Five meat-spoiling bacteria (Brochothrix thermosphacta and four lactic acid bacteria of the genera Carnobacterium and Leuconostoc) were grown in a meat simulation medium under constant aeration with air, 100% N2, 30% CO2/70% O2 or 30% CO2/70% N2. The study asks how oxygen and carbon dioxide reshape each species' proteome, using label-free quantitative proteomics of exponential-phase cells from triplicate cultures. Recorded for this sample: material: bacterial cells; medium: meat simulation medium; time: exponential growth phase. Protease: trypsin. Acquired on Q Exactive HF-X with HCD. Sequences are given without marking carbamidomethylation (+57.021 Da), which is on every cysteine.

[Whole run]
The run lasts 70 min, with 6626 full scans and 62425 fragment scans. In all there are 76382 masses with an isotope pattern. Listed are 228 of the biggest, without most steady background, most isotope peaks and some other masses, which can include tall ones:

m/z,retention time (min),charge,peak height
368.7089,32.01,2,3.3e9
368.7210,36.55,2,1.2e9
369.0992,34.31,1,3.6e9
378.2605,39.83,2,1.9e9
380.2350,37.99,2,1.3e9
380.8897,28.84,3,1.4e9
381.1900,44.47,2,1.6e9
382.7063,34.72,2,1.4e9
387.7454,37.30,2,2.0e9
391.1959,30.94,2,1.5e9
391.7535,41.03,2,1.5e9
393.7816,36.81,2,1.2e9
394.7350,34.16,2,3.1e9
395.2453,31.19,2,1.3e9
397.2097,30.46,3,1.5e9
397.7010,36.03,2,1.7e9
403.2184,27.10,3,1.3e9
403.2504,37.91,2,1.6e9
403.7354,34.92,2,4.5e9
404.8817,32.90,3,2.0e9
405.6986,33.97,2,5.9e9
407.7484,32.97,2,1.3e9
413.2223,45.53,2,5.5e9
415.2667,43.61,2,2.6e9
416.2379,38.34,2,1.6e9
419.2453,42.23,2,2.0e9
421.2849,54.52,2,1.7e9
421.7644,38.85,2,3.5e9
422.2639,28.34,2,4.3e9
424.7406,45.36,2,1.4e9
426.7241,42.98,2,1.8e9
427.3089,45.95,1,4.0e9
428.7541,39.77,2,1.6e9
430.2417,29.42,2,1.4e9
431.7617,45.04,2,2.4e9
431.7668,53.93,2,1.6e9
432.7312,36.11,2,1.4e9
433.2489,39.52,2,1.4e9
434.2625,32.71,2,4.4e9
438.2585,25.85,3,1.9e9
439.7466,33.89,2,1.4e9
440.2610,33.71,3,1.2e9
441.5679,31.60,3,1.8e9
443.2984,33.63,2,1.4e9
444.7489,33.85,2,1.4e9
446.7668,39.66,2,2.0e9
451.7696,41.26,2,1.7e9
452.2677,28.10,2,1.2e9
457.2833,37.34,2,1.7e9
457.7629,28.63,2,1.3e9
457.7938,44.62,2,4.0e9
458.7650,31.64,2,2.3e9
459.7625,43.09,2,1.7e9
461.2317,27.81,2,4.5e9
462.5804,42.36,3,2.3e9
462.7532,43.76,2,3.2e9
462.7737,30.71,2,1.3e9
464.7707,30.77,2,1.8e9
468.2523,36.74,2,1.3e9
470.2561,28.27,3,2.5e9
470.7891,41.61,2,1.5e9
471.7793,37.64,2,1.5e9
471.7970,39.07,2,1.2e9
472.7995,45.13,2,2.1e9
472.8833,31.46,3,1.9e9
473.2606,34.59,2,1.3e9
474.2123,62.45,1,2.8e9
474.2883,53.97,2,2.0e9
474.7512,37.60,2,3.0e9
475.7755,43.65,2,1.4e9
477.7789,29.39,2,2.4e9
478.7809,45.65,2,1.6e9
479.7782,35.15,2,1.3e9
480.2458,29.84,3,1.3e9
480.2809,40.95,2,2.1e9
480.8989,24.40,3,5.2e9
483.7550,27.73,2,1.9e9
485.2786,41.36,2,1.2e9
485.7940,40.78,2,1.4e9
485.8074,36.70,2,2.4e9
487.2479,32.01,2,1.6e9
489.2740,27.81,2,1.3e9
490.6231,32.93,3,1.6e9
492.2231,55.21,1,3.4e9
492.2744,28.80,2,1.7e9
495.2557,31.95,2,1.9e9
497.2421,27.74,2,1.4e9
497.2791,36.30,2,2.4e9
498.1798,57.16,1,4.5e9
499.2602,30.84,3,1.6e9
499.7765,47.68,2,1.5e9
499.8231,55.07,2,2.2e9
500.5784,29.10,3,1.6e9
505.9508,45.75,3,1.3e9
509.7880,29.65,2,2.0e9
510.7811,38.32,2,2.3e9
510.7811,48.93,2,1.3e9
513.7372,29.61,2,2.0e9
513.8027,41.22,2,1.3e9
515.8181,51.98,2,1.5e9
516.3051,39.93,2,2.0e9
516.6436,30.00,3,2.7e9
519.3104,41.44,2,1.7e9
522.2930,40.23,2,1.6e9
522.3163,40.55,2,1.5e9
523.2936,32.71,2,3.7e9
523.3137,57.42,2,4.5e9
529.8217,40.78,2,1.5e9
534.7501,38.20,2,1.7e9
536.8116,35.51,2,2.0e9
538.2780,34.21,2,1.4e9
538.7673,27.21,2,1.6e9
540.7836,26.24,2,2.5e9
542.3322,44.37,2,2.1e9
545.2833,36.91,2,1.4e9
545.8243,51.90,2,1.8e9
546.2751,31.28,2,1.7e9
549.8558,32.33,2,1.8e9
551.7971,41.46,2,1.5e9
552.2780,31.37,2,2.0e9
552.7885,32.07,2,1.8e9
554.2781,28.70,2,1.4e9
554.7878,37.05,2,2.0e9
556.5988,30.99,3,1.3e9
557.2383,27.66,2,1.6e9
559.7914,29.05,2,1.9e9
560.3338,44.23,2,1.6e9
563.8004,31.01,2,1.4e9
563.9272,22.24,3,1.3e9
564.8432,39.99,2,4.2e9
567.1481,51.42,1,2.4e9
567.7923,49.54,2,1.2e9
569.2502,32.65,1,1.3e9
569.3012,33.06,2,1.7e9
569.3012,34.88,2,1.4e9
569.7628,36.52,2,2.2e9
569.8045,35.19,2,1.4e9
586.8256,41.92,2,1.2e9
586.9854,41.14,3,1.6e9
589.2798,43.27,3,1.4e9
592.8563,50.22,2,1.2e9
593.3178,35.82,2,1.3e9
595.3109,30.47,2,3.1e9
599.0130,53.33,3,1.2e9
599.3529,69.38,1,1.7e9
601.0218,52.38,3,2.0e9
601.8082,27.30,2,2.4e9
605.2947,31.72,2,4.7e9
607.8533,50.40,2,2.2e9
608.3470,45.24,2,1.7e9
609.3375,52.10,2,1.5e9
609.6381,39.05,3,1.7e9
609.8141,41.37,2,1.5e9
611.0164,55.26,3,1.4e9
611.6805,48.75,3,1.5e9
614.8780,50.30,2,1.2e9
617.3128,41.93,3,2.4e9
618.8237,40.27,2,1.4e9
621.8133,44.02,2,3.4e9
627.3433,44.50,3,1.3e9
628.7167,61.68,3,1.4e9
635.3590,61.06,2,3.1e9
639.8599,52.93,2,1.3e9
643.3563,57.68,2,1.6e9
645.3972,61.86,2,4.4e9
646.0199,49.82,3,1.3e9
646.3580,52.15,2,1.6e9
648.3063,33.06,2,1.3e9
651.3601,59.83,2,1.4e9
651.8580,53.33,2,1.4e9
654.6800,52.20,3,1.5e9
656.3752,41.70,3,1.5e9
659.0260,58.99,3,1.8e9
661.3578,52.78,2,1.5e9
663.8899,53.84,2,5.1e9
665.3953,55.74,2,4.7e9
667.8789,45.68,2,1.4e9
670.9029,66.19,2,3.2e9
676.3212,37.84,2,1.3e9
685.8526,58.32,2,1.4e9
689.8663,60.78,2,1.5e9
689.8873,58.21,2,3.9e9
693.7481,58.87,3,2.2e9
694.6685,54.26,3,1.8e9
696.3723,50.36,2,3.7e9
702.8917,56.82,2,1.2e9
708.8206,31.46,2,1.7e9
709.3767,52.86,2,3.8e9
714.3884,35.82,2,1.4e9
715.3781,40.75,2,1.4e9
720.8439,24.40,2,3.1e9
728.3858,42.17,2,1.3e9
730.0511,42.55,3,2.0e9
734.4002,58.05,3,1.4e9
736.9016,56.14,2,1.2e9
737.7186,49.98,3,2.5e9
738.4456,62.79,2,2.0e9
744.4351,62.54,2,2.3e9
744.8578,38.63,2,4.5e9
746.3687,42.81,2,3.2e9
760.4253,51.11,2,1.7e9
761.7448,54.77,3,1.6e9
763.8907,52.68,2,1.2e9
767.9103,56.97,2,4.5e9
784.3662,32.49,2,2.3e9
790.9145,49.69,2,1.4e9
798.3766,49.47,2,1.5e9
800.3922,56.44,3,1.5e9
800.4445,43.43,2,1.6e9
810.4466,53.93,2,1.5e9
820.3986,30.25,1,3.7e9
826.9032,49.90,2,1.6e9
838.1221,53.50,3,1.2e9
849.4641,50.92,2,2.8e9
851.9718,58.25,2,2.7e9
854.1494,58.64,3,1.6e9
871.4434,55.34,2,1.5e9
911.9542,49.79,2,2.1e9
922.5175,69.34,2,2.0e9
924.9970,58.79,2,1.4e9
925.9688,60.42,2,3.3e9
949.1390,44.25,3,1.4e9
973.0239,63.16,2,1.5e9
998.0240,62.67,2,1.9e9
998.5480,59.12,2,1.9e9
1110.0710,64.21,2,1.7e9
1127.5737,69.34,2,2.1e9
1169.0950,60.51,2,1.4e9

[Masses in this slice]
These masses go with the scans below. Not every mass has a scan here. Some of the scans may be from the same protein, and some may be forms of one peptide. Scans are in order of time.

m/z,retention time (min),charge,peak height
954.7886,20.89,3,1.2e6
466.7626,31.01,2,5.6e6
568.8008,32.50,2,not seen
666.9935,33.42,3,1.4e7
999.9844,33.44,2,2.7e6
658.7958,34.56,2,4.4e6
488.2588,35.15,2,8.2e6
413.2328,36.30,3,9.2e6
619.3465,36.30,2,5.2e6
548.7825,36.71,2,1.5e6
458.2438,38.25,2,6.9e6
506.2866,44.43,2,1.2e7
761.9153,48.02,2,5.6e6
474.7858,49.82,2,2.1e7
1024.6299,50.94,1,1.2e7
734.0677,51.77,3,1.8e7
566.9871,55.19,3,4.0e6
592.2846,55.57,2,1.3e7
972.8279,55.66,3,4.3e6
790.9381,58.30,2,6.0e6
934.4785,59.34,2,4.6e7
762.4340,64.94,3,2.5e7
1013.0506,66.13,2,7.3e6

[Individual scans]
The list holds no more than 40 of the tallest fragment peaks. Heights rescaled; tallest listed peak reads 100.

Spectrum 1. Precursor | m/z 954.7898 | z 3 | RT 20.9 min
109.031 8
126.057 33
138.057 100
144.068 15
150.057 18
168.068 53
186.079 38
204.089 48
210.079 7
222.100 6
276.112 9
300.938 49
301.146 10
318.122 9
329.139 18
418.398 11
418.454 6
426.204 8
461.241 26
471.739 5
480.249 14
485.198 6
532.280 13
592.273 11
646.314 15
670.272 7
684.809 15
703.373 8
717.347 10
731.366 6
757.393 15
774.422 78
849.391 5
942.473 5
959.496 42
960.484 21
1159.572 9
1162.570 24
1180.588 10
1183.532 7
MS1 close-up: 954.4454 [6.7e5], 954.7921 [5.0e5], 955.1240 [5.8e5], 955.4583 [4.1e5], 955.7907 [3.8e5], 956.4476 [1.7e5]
Rank 1: no reliable match

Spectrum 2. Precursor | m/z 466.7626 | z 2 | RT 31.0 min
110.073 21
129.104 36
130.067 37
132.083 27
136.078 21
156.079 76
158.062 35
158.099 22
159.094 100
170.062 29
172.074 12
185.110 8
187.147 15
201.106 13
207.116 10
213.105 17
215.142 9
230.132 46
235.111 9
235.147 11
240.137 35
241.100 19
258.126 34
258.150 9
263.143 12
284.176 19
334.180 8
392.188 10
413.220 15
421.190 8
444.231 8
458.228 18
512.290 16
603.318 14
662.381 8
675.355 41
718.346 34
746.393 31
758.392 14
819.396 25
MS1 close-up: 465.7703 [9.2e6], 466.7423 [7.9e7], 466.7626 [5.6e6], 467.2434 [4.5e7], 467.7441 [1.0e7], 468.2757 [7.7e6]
Rank 1: GNVTVIDSK - 0.35
Source protein: DegV family protein (RAK27_05585, A0AAW9JX98), if the peptide is right
Peak assignments:
b2	172.074
y6	662.381

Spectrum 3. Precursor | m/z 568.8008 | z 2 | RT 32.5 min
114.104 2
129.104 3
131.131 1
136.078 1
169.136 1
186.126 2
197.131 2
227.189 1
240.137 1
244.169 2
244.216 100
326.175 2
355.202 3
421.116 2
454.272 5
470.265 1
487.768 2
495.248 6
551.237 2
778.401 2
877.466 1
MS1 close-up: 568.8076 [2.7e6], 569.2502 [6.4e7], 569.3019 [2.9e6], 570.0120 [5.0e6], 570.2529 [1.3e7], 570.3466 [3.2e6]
Rank 1: LSGM(ox)M(ox)VPKNK - 0.35
Source protein: 2-isopropylmalate synthase (leuA, A0A5F0MFK8), if the peptide is right
Peak assignments:
b3-H2O	240.137

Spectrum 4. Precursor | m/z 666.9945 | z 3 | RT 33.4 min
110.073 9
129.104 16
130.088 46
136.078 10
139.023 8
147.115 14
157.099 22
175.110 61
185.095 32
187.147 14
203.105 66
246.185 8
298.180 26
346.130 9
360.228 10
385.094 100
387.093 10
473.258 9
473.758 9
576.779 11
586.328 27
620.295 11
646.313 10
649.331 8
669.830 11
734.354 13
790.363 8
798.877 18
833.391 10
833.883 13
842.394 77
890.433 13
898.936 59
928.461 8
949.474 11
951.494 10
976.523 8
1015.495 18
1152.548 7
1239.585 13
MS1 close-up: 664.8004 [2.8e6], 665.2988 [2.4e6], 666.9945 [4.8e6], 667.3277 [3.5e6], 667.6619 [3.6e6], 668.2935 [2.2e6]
Rank 1: TTLSEEVSHSNNNPENVK - 0.99
Source protein: Replication initiator protein A (RAK27_18580, A0AAW9K7L9)
Peak assignments:
H immonium	110.073
y1-H2O	129.104
y1-NH3	130.088
y1	147.115
a2	175.110
b2-H2O	185.095
b2	203.105
y2	246.185
b3-H2O	298.180
internal-SEE	346.130
y3	360.228
y10^2+	576.779
y5	586.328
y11^2+	620.295
y12^2+	669.830
y13^2+	734.354
y14-NH3^2+	790.363
y14^2+	798.877
y15-H2O^2+	833.391
y15-NH3^2+	833.883
y15^2+	842.394
y16^2+	898.936
y8	928.461
y9	1015.495
y10	1152.548
y11	1239.585

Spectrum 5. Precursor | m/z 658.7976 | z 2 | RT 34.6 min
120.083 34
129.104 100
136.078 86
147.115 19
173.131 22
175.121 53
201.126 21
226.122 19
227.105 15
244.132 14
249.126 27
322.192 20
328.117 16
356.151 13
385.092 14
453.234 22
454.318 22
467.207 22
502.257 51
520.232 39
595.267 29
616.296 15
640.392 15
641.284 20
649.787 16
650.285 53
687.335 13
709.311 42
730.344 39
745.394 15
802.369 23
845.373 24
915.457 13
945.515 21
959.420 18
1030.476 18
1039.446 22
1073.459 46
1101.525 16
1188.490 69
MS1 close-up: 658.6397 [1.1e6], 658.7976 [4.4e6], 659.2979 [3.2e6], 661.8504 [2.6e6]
Rank 1: KDNNDNYMFR - 0.99
Source protein: Replication initiator protein A (RAK27_18580, A0AAW9K7L9)
Peak assignments:
F immonium	120.083
Y immonium	136.078
y1	175.121
b2-H2O	226.122
b2-NH3	227.105
b2	244.132
y2	322.192
y3	453.234
y4	616.296
p-H2O^2+	649.787
p-NH3^2+	650.285
y5	730.344
y6	845.373
y7	959.420
y8	1073.459
y9	1188.490

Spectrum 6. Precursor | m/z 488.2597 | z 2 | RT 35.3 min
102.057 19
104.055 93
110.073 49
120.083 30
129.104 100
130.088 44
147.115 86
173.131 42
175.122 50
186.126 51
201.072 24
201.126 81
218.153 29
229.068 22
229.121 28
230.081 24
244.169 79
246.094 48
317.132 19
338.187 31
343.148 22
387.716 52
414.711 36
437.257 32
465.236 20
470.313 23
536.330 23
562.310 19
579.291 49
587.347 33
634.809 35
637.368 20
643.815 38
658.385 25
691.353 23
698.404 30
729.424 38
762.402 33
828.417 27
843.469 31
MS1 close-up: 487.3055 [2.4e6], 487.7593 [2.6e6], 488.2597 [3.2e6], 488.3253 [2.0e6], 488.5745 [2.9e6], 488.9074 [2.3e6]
Rank 1: MNAATELPK at M+1 - 0.99
Source protein: DegV family protein (RAK27_05585, A0AAW9JX98)
Peak assignments:
E immonium	102.057
M immonium	104.055
y1-H2O	129.104
y1-NH3	130.088
y1	147.115
b2-NH3	229.068
y2	244.169
b2	246.094
b3	317.132
y5	587.347
y6	658.385
y7	729.424
y8	843.469

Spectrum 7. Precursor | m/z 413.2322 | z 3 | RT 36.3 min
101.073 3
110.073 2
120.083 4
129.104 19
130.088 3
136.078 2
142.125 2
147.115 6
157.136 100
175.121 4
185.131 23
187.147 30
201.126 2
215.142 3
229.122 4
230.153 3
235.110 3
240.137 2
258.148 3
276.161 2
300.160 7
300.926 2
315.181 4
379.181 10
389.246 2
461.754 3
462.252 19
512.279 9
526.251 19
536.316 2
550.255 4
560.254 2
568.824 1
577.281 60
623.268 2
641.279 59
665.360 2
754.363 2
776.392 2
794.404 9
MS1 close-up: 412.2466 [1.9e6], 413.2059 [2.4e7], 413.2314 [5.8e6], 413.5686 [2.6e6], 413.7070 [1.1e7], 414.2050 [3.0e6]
Rank 1: TITKEEFLEK - 0.99
Source protein: DegV family protein (RAK27_05585, A0AAW9JX98)
Peak assignments:
F immonium	120.083
y1-H2O	129.104
y1-NH3	130.088
y1	147.115
a2	187.147
b2	215.142
y2-H2O	258.148
y2	276.161
y3	389.246
y7^2+	461.754
y8^2+	512.279
y4	536.316
y9^2+	568.824
y5	665.360
y6-H2O	776.392
y6	794.404
Probable second peptide in the scan: AIDFGM(ox)R, charge 2, m/z 413.21; its peaks: y1 175.121, b2 185.131, b3 300.160, y3 379.181, y4 526.251, y5 641.279, y6 754.363

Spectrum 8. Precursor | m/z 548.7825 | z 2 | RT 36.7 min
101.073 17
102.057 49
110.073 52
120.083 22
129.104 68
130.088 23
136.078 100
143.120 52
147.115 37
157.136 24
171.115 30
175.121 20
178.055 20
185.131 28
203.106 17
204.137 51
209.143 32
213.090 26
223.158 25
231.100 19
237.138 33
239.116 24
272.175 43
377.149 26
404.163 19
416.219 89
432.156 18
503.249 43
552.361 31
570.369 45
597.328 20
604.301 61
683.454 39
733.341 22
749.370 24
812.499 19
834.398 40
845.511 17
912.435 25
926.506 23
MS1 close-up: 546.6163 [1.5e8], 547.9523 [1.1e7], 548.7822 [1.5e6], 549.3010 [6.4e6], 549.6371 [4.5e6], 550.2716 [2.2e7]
Rank 1: IAYAM(ox)LQDR - 0.90
Source protein: Replication initiator protein A (RAK27_18580, A0AAW9K7L9)
Peak assignments:
Y immonium	136.078
a2	157.136
y1	175.121
b2	185.131
y6	749.370
y7	912.435

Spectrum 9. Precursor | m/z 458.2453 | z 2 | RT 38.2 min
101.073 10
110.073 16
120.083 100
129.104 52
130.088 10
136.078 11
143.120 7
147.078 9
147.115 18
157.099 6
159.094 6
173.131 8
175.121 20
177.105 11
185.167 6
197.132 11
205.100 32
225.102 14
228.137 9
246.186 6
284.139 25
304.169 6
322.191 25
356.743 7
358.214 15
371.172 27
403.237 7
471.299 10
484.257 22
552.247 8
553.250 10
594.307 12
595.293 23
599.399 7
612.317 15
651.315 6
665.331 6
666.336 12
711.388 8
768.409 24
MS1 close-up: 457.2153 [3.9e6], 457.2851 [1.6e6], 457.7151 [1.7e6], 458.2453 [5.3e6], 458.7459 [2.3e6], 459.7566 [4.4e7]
Rank 1: FGVQISHQ - 0.99
Source protein: Homoserine kinase (thrB, A0AAW9K879)
Peak assignments:
Q immonium	101.073
H immonium	110.073
F immonium	120.083
internal-GV-CO	129.104
y1	147.078
internal-GV	157.099
a2	177.105
b2	205.100
internal-SH	225.102
internal-VQ	228.137
y2	284.139
b3	304.169
y3	371.172
y4	484.257
y5-H2O	594.307
y5-NH3	595.293
y5	612.317
y6	711.388
y7	768.409

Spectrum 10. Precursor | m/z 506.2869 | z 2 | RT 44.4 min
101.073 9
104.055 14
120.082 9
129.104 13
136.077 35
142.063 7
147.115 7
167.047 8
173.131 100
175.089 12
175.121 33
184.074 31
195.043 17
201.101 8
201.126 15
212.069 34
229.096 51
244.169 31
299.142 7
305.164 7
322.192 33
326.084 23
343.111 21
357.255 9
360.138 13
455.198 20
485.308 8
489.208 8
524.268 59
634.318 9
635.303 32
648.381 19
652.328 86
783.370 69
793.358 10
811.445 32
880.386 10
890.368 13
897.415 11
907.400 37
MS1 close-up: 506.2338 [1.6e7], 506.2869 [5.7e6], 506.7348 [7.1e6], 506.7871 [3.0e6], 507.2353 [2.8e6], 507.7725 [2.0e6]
Rank 1: SLYYQLPK - 0.99
Source protein: Replication initiator protein A (RAK27_18580, A0AAW9K7L9)
Peak assignments:
Q immonium	101.073
y1-H2O	129.104
Y immonium	136.077
y1	147.115
a2	173.131
b2	201.126
y2	244.169
y3	357.255
internal-YYQ	455.198
y5	648.381
y6	811.445

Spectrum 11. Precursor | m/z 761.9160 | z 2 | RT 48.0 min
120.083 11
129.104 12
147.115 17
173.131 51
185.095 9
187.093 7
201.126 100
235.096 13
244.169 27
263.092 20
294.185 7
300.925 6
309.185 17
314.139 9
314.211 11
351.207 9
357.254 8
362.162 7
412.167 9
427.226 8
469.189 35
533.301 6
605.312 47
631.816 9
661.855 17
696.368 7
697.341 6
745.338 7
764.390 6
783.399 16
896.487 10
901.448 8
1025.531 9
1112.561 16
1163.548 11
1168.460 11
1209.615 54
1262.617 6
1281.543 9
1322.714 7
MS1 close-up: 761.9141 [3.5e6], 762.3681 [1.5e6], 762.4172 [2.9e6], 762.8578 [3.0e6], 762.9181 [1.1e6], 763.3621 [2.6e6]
Rank 1: TVLPSELSYSEAVK - 0.99
Source protein: Homoserine kinase (thrB, A0AAW9K879)
Peak assignments:
y1-H2O	129.104
y1	147.115
a2	173.131
internal-PS	185.095
b2	201.126
internal-PSE	314.139
b3	314.211
internal-LPSE	427.226
y5	533.301
y11^2+	605.312
y12^2+	661.855
y6	696.368
y7	783.399
y8	896.487
y9	1025.531
y10	1112.561
y11	1209.615

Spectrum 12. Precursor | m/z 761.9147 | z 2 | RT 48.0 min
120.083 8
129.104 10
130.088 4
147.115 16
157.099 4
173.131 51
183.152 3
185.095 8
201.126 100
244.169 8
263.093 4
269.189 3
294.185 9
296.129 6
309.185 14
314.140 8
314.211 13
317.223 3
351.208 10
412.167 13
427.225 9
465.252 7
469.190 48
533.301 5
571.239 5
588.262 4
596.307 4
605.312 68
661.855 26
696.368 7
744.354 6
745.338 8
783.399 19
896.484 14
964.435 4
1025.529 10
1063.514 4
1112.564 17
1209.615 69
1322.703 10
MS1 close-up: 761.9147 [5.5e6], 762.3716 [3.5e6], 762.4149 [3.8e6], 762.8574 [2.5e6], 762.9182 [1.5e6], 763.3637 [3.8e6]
The same precursor as scan 11 and at about the same time. Recurring here: scan 11's y6, y7, y8, y9, y10, y11, y11^2+ and y12^2+.
Rank 1: TVLPSELSYSEAVK - 0.99
Source protein: Homoserine kinase (thrB, A0AAW9K879)
Peak assignments:
y1-H2O	129.104
y1-NH3	130.088
y1	147.115
internal-PS-CO	157.099
a2	173.131
internal-PS	185.095
b2	201.126
internal-PSE-H2O	296.129
internal-PSE	314.140
b3	314.211
y3	317.223
internal-LPSE	427.225
y5	533.301
y11-H2O^2+	596.307
y11^2+	605.312
y12^2+	661.855
y6	696.368
y7	783.399
y8	896.484
y9	1025.529
y10	1112.564
y11	1209.615
y12	1322.703

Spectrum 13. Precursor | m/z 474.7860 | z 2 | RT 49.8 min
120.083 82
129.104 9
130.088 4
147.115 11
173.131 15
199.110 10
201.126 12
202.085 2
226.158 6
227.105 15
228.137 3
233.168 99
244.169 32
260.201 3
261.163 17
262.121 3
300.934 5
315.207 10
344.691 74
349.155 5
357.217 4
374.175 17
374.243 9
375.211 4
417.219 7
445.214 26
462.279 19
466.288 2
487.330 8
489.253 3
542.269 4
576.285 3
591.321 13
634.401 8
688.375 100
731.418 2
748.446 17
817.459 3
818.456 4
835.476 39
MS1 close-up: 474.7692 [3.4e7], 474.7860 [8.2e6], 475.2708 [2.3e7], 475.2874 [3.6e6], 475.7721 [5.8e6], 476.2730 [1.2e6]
Rank 1: ISNFLNIK - 0.99
Source protein: DegV family protein (RAK27_05585, A0AAW9JX98)
Peak assignments:
F immonium	120.083
y1-H2O	129.104
y1-NH3	130.088
y1	147.115
a2	173.131
b2	201.126
y4^2+	244.169
y2	260.201
internal-SNF	349.155
y3-NH3	357.217
y3	374.243
b4-NH3	445.214
y4	487.330
internal-NFLN	489.253
y5	634.401
y6-NH3	731.418
y6	748.446
y7-H2O	817.459
y7-NH3	818.456
y7	835.476

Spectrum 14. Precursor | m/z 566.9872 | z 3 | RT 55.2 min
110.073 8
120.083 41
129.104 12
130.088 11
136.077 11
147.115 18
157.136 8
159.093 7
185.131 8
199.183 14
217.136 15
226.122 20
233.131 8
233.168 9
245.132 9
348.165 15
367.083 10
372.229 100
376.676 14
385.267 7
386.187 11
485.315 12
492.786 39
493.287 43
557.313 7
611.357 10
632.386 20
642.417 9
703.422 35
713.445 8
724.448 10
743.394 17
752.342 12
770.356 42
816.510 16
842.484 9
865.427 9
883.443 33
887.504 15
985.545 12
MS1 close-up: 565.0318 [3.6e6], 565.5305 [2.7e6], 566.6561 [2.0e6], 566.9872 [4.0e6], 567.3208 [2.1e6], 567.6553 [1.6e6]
Rank 1: HTFPETGIIAFIPQK - 0.99
Source protein: Homoserine kinase (thrB, A0AAW9K879)
Peak assignments:
H immonium	110.073
F immonium	120.083
y1-H2O	129.104
y1-NH3	130.088
y1	147.115
internal-IA-CO	157.136
internal-IA	185.131
internal-FP-CO	217.136
internal-PQ	226.122
internal-FP	245.132
b6-H2O^2+	348.165
y3	372.229
b7-H2O^2+	376.676
b3	386.187
y4	485.315
y5	632.386
y6	703.422
b7-H2O	752.342
b7	770.356
y7	816.510
b8-H2O	865.427
b8	883.443

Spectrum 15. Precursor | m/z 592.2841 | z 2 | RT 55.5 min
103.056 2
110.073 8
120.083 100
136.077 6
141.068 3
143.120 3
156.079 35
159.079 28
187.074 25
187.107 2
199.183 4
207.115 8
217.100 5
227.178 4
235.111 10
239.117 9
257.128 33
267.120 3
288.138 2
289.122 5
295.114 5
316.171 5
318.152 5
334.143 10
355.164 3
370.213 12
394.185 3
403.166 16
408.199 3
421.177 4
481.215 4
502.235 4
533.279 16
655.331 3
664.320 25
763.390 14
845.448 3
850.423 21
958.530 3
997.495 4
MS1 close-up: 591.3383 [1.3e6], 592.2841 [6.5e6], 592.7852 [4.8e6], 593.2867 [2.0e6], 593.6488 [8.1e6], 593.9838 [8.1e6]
Rank 1: DAFSVMYLTH - 0.99
Source protein: DegV family protein (RAK27_05585, A0AAW9JX98)
Peak assignments:
H immonium	110.073
F immonium	120.083
Y immonium	136.077
y1	156.079
a2	159.079
b2	187.074
internal-FS-CO	207.115
internal-FS-H2O	217.100
internal-FS	235.111
y2-H2O	239.117
y2	257.128
internal-MY-CO	267.120
internal-MY	295.114
internal-SVM	318.152
b3	334.143
y3	370.213
internal-VMY	394.185
b4-H2O	403.166
internal-MYL	408.199
b4	421.177
internal-SVMY	481.215
b5-H2O	502.235
y4	533.279
y5	664.320
y6	763.390
y7	850.423
y8	997.495

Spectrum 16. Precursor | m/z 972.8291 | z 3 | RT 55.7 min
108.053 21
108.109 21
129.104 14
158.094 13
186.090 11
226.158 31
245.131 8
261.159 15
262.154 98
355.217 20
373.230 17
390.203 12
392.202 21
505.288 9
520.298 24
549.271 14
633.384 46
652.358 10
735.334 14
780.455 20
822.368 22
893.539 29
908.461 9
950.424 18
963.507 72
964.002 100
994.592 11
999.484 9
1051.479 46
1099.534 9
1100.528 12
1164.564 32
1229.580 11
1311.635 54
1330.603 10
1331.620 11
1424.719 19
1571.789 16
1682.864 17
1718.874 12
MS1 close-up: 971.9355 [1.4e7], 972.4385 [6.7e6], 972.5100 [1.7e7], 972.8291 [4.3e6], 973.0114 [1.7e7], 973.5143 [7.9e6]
Rank 1: unknown

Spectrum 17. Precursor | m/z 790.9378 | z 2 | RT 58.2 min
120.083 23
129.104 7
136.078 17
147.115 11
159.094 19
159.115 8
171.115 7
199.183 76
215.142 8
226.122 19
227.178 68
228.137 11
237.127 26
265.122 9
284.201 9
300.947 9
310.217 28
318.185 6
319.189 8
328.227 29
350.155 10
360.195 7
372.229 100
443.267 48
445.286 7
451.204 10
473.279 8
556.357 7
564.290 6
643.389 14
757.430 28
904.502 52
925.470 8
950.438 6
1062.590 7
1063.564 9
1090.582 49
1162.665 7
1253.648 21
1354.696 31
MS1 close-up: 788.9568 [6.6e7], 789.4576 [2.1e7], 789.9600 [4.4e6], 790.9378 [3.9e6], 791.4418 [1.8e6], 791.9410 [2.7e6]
Rank 1: ILTYWFNSIAPQK - 0.99
Source protein: Replication initiator protein A (RAK27_18580, A0AAW9K7L9)
Peak assignments:
F immonium	120.083
y1-H2O	129.104
Y immonium	136.078
y1	147.115
W immonium	159.094
a2	199.183
internal-LT	215.142
internal-PQ	226.122
b2	227.178
internal-TY-CO	237.127
internal-TY	265.122
b3-H2O	310.217
b3	328.227
internal-YW	350.155
y3	372.229
y4	443.267
internal-TYW	451.204
b4-H2O	473.279
y5	556.357
internal-LTYW	564.290
y6	643.389
y7	757.430
y8	904.502
y9	1090.582
y10	1253.648
y11	1354.696

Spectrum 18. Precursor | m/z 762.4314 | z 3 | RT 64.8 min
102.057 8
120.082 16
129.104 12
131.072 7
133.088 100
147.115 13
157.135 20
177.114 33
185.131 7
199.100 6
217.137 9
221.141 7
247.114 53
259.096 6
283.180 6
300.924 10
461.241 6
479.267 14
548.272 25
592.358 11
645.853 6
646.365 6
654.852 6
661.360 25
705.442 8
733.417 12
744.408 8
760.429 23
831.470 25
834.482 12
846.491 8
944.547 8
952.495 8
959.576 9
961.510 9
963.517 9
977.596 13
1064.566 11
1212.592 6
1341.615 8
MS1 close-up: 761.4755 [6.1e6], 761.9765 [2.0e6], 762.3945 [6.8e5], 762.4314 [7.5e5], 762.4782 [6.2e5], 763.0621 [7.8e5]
Rank 1: AIGITHIGLTPFTEELIANFK - 0.90
Source protein: DegV family protein (RAK27_05585, A0AAW9JX98)
Peak assignments:
E immonium	102.057
F immonium	120.082
y1-H2O	129.104
y1	147.115
a2	157.135
b2	185.131
y4	479.267
y5	592.358
y11-H2O^2+	645.853
y11^2+	654.852
y6	705.442
y7	834.482
b10-H2O	959.576
y8	963.517
b10	977.596
y9	1064.566
Probable second peptide in the scan: AKEFSFEIMEEIAVLSENAK, charge 3, m/z 762.39; its peaks: y4 461.241, y5 548.272, y6 661.360, y7 760.429, y8 831.470, y9 944.547, b8 952.495, b11 1341.615

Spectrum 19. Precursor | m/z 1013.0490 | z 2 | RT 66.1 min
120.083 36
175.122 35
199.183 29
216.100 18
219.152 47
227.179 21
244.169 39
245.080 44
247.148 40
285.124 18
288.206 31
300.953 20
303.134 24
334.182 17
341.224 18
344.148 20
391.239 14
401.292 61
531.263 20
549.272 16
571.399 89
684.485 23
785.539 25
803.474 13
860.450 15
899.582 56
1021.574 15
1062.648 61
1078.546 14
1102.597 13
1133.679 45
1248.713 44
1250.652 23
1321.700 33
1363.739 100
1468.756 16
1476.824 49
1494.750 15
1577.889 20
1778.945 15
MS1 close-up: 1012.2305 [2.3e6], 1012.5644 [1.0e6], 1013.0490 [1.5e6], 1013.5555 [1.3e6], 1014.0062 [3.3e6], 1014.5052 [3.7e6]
Rank 1: VFSNTLDDAYNTIGIILR - 0.99
Source protein: Replication initiator protein A (RAK27_18580, A0AAW9K7L9)
Peak assignments:
F immonium	120.083
y1	175.122
internal-II-CO	199.183
internal-NT	216.100
a2	219.152
internal-II	227.179
b2	247.148
internal-SNT-H2O	285.124
y2	288.206
internal-SNT	303.134
b3	334.182
y3	401.292
b5-H2O	531.263
b5	549.272
y5	571.399
y6	684.485
y7	785.539
y8	899.582
y9	1062.648
y10	1133.679
y11	1248.713
y12	1363.739
y13	1476.824
y14	1577.889
y16	1778.945
Probable second peptide in the scan: DEVSQFANDAFLDIAFPK, charge 2, m/z 1014.00; its peaks: y2 244.169, b2 245.080, b3 344.148, y3 391.239, y7 803.474, y11 1250.652, y12 1321.700

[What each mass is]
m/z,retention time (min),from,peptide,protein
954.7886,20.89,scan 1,unknown,-
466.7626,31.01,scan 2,GNVTVIDSK (only a guess),"DegV family protein (A0AAW9JX98), if the peptide is right"
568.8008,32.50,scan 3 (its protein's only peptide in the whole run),LSGM(ox)M(ox)VPKNK (only a guess),"leuA, if the peptide is right (rests on one peptide)"
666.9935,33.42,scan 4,TTLSEEVSHSNNNPENVK,Replication initiator protein A (A0AAW9K7L9)
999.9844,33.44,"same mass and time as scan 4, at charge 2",TTLSEEVSHSNNNPENVK,Replication initiator protein A (A0AAW9K7L9)
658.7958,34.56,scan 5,KDNNDNYMFR,Replication initiator protein A (A0AAW9K7L9)
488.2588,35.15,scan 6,MNAATELPK at M+1,DegV family protein (A0AAW9JX98)
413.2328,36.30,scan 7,TITKEEFLEK,DegV family protein (A0AAW9JX98)
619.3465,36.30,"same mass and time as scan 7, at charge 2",TITKEEFLEK,DegV family protein (A0AAW9JX98)
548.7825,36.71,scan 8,IAYAM(ox)LQDR,Replication initiator protein A (A0AAW9K7L9)
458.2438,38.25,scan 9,FGVQISHQ,thrB
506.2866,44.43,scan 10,SLYYQLPK,Replication initiator protein A (A0AAW9K7L9)
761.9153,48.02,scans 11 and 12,TVLPSELSYSEAVK,thrB
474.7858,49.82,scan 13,ISNFLNIK,DegV family protein (A0AAW9JX98)
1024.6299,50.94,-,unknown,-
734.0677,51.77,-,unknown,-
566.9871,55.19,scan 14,HTFPETGIIAFIPQK,thrB
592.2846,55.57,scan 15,DAFSVMYLTH,DegV family protein (A0AAW9JX98)
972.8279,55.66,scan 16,unknown,-
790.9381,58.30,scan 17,ILTYWFNSIAPQK,Replication initiator protein A (A0AAW9K7L9)
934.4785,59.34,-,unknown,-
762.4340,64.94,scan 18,AIGITHIGLTPFTEELIANFK,DegV family protein (A0AAW9JX98)
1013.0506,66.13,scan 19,VFSNTLDDAYNTIGIILR,Replication initiator protein A (A0AAW9K7L9)

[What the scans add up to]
- Scans 4, 5, 8, 10, 17 and 19: 6 peptides of Replication initiator protein A (RAK27_18580, A0AAW9K7L9). These scans cover residues 14-21, 38-46, 147-164, 233-250 and 290-312 of its 327 residues.
- Scans 6, 7, 13, 15 and 18: 5 peptides of DegV family protein (RAK27_05585, A0AAW9JX98). These scans cover residues 43-61, 179-186, 227-247 and 271-280 of its 280 residues. Scan 2 may belong here too.
- Scans 9, 11, 12 and 14: 3 peptides of Homoserine kinase (thrB, A0AAW9K879). These scans cover residues 149-163, 172-185 and 283-290 of its 290 residues.